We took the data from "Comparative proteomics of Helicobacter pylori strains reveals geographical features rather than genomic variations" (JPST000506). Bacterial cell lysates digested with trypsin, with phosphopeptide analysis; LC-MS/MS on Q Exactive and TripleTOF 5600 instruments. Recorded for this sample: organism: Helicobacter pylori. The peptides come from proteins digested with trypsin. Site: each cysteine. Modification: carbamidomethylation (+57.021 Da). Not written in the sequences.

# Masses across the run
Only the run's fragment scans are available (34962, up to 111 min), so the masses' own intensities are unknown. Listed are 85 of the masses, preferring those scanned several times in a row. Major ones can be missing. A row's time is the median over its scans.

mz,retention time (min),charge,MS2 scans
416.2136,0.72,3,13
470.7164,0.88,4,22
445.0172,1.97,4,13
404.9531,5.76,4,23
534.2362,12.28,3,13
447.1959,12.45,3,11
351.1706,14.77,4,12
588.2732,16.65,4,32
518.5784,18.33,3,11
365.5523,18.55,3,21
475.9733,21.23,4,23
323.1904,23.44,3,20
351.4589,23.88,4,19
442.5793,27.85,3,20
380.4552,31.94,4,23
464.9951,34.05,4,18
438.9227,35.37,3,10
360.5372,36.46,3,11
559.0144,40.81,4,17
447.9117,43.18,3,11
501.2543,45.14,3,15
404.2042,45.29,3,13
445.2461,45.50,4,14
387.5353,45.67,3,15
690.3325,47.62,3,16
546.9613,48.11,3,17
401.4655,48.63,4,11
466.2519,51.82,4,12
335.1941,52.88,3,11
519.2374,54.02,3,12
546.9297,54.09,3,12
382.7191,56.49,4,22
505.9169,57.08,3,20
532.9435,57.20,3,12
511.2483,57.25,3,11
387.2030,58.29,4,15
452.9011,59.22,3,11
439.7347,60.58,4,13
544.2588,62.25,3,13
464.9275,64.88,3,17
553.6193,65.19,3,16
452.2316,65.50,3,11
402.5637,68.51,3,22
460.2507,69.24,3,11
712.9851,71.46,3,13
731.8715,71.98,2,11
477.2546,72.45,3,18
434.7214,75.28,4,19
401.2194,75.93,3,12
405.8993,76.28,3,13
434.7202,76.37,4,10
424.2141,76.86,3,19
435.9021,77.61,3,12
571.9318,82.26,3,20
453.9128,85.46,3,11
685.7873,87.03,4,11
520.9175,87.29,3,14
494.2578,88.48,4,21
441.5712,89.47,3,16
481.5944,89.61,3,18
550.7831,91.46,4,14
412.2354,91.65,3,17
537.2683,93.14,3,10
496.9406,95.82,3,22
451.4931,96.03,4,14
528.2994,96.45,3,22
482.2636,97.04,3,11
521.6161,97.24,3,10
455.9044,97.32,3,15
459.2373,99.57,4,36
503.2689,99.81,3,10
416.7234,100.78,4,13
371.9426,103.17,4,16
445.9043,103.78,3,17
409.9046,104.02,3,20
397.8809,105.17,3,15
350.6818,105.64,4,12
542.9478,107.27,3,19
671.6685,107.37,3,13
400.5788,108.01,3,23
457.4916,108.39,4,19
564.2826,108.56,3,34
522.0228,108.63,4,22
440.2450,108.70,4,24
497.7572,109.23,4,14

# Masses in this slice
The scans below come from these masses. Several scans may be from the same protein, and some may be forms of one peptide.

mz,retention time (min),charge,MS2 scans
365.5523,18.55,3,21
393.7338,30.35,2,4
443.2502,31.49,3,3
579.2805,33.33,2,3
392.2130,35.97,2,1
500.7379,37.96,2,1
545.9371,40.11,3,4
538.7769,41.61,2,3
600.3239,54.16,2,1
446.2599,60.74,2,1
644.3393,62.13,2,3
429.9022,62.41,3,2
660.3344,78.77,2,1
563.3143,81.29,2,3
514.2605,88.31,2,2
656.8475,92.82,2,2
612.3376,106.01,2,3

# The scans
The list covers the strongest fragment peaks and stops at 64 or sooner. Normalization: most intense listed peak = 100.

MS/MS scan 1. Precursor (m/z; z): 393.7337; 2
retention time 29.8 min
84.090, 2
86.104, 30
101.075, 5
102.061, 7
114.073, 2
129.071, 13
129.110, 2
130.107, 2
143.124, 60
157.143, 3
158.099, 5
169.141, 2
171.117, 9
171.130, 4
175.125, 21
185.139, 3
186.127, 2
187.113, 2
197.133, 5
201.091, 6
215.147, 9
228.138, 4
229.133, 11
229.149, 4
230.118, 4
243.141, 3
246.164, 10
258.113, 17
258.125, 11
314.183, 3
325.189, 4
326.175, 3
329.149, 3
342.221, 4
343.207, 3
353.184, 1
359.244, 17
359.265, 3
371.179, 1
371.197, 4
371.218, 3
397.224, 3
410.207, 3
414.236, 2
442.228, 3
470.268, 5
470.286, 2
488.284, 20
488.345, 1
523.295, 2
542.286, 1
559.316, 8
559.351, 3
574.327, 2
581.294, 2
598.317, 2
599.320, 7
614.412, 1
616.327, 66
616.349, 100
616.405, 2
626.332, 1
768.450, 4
Possible identities:
1. GIGAEIAR | near certain
Protein: 3-oxoacyl-[acyl-carrier-protein] reductase (fabG, A0A7K1P154)
Ion assignments: b2 (171.12) | b3 (228.14) | y2-NH3 (229.13) | internal GAE (258.11) | y3-NH3 (342.22) | y3 (359.24) | internal IGAE (371.20) | b5-H2O (410.21) | y4-H2O (470.27) | y4 (488.28) | b6-H2O (523.30) | y5-NH3 (542.29) | y5 (559.32) | y6-NH3 (599.32) | y6 (616.35)

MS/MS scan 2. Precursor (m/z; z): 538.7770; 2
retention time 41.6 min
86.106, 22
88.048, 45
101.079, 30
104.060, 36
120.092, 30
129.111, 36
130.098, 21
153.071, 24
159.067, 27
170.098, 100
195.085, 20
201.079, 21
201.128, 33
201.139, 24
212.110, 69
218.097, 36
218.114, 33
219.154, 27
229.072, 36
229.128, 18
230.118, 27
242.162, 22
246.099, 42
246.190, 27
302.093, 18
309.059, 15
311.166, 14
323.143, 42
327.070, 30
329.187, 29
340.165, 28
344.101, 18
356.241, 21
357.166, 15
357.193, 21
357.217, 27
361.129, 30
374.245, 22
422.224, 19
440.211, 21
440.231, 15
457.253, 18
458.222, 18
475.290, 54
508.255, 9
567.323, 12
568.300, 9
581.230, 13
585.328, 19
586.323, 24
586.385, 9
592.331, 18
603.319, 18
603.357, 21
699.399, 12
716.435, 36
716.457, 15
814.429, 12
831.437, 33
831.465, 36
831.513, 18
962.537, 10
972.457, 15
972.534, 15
Possible identities:
1. NMDIQTQVK | near certain
Protein: Inosine-5'-monophosphate dehydrogenase (guaB, P56088)
Ion assignments: a2 (218.10) | b3-NH3 (344.10) | y3-NH3 (357.22) | y3 (374.25) | y4 (475.29) | y5-NH3 (586.32) | y5 (603.36) | y6-NH3 (699.40) | y6 (716.44) | y7-NH3 (814.43) | y7 (831.47)

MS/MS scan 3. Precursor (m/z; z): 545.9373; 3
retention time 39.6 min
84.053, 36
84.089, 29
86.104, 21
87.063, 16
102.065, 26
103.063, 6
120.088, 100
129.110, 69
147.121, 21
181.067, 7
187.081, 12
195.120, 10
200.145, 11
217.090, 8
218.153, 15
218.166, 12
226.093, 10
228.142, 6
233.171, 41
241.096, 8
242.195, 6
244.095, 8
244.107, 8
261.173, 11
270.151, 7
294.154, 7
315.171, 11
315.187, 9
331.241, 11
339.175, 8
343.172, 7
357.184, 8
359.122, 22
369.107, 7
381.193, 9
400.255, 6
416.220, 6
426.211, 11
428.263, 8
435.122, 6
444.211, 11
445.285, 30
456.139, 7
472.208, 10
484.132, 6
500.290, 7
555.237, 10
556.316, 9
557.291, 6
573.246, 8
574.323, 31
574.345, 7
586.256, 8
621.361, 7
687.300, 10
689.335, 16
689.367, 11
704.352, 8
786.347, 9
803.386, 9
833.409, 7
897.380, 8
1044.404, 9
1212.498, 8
Possible identities:
1. FLKGEEENDENLAK | very likely
Protein: Phosphoglycerate kinase (pgk, Q9ZJP1)
Ion assignments: y2 (218.15) | a2 (233.17) | y3 (331.24) | b4-H2O (428.26) | y4 (445.29) | y5-H2O (556.32) | y5-NH3 (557.29) | y5 (574.32) | y6 (689.34) | b6 (704.35) | y7 (803.39) | b7 (833.41)

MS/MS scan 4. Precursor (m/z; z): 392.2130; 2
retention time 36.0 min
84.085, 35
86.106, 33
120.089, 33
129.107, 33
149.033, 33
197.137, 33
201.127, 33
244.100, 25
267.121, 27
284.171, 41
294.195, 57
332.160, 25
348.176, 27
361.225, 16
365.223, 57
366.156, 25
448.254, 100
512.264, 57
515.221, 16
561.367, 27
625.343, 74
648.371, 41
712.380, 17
Possible identities:
1. ASIM(ox)AFK | very likely
Protein: a variant or close relative of DEAD-box ATP-dependent RNA helicase RhpA (rhpA, O25029)
Ion assignments: y6-NH3++ (348.18) | y3 (365.22) | y4-CH4SO (448.25) | y5 (625.34) | y6-CH4SO (648.37) | y6 (712.38)

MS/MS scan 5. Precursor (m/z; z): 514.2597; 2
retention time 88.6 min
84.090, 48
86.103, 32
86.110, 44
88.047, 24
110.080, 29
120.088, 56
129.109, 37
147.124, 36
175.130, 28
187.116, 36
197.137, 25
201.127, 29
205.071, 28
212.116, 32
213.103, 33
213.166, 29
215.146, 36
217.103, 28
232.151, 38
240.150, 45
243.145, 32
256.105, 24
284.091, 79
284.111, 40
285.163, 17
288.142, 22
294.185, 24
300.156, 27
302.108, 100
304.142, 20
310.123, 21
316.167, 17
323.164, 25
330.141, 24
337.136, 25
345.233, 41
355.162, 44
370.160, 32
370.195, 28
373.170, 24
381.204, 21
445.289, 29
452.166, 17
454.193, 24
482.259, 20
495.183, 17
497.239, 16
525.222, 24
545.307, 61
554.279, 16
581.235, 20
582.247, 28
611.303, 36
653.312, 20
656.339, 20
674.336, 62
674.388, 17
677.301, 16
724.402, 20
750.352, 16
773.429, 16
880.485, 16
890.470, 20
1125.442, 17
Possible identities:
1. M(ox)GVLETSFK | very likely
Protein: Ketol-acid reductoisomerase (NADP(+)) (ilvC, A0AAE7PIF1)
Ion assignments: y2 (294.19) | y4 (482.26) | y5 (611.30) | y8 (880.49)

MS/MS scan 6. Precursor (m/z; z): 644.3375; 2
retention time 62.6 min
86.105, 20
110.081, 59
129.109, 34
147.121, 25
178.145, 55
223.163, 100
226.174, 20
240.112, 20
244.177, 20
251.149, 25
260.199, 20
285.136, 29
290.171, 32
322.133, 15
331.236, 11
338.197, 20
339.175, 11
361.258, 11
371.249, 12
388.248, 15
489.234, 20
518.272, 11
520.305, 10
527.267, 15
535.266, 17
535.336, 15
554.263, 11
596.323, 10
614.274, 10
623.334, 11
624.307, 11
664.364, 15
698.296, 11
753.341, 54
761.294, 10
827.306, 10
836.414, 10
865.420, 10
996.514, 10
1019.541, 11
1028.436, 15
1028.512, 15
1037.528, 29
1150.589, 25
Possible identities:
1. HISNTAEFGAIK | near certain
Protein: Ketol-acid reductoisomerase (NADP(+)) (ilvC, A0AAE7PIF1)
Ion assignments: b2 (251.15) | y2 (260.20) | y3 (331.24) | y4 (388.25) | b5-H2O (535.27) | b6 (624.31) | y6 (664.36) | b7 (753.34) | y10 (1037.53) | y11 (1150.59)

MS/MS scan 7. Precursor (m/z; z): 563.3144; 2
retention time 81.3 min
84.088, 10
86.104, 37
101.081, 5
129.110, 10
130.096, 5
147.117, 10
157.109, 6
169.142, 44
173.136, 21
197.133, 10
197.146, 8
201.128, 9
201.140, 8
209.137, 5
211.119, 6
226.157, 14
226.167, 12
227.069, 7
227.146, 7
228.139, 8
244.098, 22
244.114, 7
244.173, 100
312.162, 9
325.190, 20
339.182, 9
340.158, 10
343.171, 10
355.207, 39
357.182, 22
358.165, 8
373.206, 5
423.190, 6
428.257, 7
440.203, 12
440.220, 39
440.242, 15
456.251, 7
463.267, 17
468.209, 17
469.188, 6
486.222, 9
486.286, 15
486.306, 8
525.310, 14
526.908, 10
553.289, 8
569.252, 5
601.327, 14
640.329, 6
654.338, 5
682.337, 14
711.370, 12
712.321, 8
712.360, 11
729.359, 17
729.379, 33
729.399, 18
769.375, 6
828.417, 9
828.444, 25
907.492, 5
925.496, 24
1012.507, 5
Possible identities:
1. ISPVQDIEPK | near certain
Protein: Phosphoglycerate kinase (pgk, Q9ZJP1)
Ion assignments: y3 (373.21) | y4 (486.29) | b5 (525.31) | y5 (601.33) | b6 (640.33) | y6-H2O (711.37) | y6-NH3 (712.36) | y6 (729.38) | y7 (828.44) | y8-H2O (907.49) | y8 (925.50)

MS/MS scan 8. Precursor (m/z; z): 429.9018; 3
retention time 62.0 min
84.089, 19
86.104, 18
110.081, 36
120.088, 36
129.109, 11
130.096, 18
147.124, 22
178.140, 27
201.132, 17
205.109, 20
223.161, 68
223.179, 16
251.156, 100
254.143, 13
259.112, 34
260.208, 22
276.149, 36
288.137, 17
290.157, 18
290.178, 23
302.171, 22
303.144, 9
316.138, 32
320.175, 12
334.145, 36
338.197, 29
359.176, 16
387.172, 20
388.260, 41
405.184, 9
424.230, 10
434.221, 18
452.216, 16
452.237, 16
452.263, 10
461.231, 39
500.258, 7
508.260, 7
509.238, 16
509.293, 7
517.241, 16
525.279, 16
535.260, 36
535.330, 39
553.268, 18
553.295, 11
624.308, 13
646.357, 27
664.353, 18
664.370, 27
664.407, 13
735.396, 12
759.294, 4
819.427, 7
Possible identities:
1. HISNTAEFGAIK | very likely
Protein: Ketol-acid reductoisomerase (NADP(+)) (ilvC, A0AAE7PIF1)
Ion assignments: b3-H2O (320.18) | y4 (388.26) | a4 (424.23) | b4-H2O (434.22) | b4 (452.22) | a5 (525.28) | b5-H2O (535.26) | y5 (535.33) | b5 (553.27) | b6 (624.31) | y6-H2O (646.36) | y6 (664.37) | y7 (735.40) | y8-NH3 (819.43)

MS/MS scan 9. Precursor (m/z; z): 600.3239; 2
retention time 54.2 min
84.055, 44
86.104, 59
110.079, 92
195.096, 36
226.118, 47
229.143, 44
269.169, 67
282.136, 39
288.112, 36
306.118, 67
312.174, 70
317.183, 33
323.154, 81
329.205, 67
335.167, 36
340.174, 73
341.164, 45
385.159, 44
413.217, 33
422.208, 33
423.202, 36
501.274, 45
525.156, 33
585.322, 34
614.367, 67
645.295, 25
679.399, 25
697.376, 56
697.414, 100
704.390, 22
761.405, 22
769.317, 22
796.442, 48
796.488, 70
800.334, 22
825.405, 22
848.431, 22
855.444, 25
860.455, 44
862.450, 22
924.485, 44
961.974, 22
Possible identities:
1. NPQVM(ox)IATPGR | very likely
Protein: DEAD-box ATP-dependent RNA helicase RhpA (rhpA, O25029)
Ion assignments: y4-NH3 (413.22) | b4-NH3 (422.21) | y5 (501.27) | y6 (614.37) | y7 (761.41) | y8 (860.46)

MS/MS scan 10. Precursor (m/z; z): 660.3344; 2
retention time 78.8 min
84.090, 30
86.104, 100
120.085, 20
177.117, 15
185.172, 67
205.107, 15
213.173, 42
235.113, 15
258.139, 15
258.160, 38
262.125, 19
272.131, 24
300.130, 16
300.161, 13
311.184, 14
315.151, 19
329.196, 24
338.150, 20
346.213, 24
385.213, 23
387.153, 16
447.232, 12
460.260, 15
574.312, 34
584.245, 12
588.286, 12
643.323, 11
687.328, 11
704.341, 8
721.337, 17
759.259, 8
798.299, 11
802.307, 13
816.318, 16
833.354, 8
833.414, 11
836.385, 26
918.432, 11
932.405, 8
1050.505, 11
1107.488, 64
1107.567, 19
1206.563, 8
Possible identities:
1. IVGDVDFNNAQK | near certain
Protein: Bifunctional protein FolD (folD, A0A7K1P0P8)
Ion assignments: immonium F (120.09) | y3 (346.21) | b4 (385.21) | internal GDVD (387.15) | y4 (460.26) | y5 (574.31) | y6-NH3 (704.34) | y7 (836.39) | y8-NH3 (918.43) | y9 (1050.51) | y10 (1107.49) | y11 (1206.56)

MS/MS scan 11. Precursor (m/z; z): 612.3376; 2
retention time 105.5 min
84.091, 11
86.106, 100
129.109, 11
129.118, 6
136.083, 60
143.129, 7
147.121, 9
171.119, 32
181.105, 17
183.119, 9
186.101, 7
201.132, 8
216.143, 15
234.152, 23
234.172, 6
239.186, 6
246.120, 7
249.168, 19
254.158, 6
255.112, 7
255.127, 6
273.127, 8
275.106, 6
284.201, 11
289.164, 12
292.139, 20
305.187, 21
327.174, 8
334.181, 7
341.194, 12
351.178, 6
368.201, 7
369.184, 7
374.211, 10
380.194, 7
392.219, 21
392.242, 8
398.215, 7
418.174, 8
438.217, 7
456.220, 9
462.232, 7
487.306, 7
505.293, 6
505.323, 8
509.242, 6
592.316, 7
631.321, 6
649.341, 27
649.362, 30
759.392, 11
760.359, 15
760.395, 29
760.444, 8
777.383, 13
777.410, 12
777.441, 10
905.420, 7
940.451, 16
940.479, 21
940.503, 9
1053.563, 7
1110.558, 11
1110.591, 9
Possible identities:
1. IGLYQGSLSASK | near certain
Protein: Ketol-acid reductoisomerase (NADP(+)) (ilvC, A0AAE7PIF1)
Ion assignments: b3 (284.20) | y3 (305.19) | internal GLY (334.18) | y4-H2O (374.21) | y4 (392.22) | y9-NH3++ (462.23) | y5 (505.29) | y7 (649.34) | y8-H2O (759.39) | y8-NH3 (760.40) | y8 (777.41) | y9 (940.48) | y10 (1053.56) | y11 (1110.59)

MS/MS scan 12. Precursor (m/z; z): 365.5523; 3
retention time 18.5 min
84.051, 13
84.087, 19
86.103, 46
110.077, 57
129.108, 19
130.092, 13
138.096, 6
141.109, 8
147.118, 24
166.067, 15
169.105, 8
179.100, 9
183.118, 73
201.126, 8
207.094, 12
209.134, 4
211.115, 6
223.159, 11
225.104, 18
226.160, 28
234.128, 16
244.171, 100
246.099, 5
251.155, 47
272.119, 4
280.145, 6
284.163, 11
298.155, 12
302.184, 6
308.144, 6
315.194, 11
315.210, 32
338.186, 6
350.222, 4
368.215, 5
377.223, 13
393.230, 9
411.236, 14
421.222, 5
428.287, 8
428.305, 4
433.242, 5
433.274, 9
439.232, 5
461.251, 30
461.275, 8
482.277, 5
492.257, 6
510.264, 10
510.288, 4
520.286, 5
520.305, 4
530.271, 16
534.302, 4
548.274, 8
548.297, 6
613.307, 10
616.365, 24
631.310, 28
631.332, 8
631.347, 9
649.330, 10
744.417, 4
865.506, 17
Possible identities:
1. EVIHSTLAPK | very likely
Protein: RidA family protein (F7218_04450, A0A0L0PCU3) (or a close relative)
Ion assignments: a2 (201.13) | y7-H2O++ (368.22) | y7++ (377.22) | y4 (428.29) | b4-H2O (461.25) | b5-H2O (548.27) | y6 (616.37) | b6-H2O (649.33)

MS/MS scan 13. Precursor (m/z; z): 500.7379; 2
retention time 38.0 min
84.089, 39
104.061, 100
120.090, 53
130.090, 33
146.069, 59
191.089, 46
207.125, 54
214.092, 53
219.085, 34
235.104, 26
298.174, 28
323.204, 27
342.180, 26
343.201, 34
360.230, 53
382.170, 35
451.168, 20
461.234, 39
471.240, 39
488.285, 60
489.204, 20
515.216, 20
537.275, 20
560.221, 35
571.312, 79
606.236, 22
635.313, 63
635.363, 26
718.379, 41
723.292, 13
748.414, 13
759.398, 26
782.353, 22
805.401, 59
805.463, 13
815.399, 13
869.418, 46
Possible identities:
1. MSFM(ox)QNVK | near certain
Protein: Phosphoglycerate kinase (pgk, Q9ZJP1)
Ion assignments: y3-NH3 (343.20) | y3 (360.23) | y4 (488.29) | y5 (635.31) | y7 (869.42)

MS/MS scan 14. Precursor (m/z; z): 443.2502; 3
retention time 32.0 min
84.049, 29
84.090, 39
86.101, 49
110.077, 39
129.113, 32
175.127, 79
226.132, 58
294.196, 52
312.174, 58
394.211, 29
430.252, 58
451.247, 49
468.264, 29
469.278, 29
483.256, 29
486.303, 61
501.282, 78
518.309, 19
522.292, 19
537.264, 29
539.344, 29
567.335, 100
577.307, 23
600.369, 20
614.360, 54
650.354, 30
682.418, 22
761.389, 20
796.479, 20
Compared with scan 9, the neutral mass is about 128.10 Da heavier. Shared peaks include scan 9's y5, y6 and y7.
Possible identities:
1. KNPQVM(ox)IATPGR | very likely
Protein: DEAD-box ATP-dependent RNA helicase RhpA (rhpA, O25029)
Ion assignments: immonium R (129.11) | y3-NH3 (312.17) | b4 (468.26) | y5 (501.28) | b5 (567.34) | b11++ (577.31) | y6 (614.36) | y7 (761.39)

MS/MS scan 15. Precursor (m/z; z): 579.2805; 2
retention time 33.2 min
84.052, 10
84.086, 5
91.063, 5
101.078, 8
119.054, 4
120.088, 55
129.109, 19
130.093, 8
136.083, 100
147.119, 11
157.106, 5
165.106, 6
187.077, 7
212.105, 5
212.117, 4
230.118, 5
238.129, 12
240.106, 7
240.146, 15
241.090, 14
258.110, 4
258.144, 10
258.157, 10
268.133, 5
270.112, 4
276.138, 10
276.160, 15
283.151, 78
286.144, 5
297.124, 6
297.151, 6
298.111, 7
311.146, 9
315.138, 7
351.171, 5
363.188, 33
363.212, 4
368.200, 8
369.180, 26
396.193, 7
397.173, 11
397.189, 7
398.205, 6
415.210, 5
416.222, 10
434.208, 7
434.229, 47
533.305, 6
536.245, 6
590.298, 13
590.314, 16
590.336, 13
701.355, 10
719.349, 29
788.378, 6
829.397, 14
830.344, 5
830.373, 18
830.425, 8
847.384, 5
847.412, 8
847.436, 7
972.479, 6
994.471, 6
Possible identities:
1. YFQEGVASEK | near certain
Protein: Inosine-5'-monophosphate dehydrogenase (guaB, P56088)
Ion assignments: y2-H2O (258.14) | y2 (276.16) | y7-H2O++ (351.17) | y3 (363.19) | y8-H2O++ (415.21) | y4-H2O (416.22) | y4 (434.23) | y6 (590.31) | y7-H2O (701.36) | y7 (719.35) | y8-H2O (829.40) | y8-NH3 (830.37) | y8 (847.41) | y9 (994.47)

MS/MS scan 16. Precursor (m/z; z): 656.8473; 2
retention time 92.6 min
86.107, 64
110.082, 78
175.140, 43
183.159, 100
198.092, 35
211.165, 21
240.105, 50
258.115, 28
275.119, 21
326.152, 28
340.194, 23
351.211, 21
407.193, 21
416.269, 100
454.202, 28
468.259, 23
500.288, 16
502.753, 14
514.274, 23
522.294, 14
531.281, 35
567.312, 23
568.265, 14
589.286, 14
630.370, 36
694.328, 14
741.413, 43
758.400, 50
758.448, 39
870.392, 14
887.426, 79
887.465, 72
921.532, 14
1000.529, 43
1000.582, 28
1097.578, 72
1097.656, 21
Possible identities:
1. GSAPIEQVDLQR | very likely
Protein: Glycerol-3-phosphate dehydrogenase [NAD(P)+] (gpsA, O25614)
Ion assignments: y4 (531.28) | y6 (758.40) | y8 (1000.53) | y9 (1097.58)

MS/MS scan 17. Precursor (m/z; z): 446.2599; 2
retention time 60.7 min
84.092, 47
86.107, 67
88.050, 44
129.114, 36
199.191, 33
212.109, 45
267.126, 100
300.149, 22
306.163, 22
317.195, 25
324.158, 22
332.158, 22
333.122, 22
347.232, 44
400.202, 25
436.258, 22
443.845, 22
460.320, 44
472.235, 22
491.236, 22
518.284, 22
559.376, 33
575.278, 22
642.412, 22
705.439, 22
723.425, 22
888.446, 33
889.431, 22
Possible identities:
1. NAM(ox)VLSLK | very likely
Protein: Flagellar P-ring protein (flgI, A0AAE7PE98)
Ion assignments: b3 (333.12) | y3 (347.23) | y4 (460.32) | y5 (559.38)

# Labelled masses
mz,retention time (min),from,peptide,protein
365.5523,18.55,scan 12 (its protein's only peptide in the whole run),EVIHSTLAPK,RidA family protein (A0A0L0PCU3) (or a close relative) (rests on one peptide)
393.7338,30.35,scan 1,GIGAEIAR,fabG
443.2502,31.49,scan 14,KNPQVM(ox)IATPGR,rhpA
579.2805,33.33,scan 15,YFQEGVASEK,guaB
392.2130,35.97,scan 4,ASIM(ox)AFK,a variant or close relative of rhpA
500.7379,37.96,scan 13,MSFM(ox)QNVK,pgk
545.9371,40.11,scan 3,FLKGEEENDENLAK,pgk
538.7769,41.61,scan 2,NMDIQTQVK,guaB
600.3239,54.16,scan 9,NPQVM(ox)IATPGR,rhpA
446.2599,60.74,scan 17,NAM(ox)VLSLK,flgI
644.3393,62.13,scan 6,HISNTAEFGAIK,ilvC
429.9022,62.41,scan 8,HISNTAEFGAIK,ilvC
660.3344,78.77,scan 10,IVGDVDFNNAQK,folD
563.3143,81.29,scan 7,ISPVQDIEPK,pgk
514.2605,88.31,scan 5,M(ox)GVLETSFK,ilvC
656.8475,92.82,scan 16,GSAPIEQVDLQR,gpsA
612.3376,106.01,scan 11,IGLYQGSLSASK,ilvC

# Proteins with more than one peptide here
- Scans 2 and 15: 2 peptides of Inosine-5'-monophosphate dehydrogenase (guaB, P56088). These scans cover residues 72-80 and 397-406 of its 481 residues.
- Scans 3, 7 and 13: 3 peptides of Phosphoglycerate kinase (pgk, Q9ZJP1). These scans cover residues 5-12, 126-139 and 288-297 of its 402 residues.
- Scans 4, 9 and 14: 3 peptides of DEAD-box ATP-dependent RNA helicase RhpA (rhpA, O25029) or of its close relatives.
- Scans 5, 6, 8 and 11: 3 peptides of Ketol-acid reductoisomerase (NADP(+)) (ilvC, A0AAE7PIF1). These scans cover residues 46-57, 179-187 and 252-263 of its 330 residues.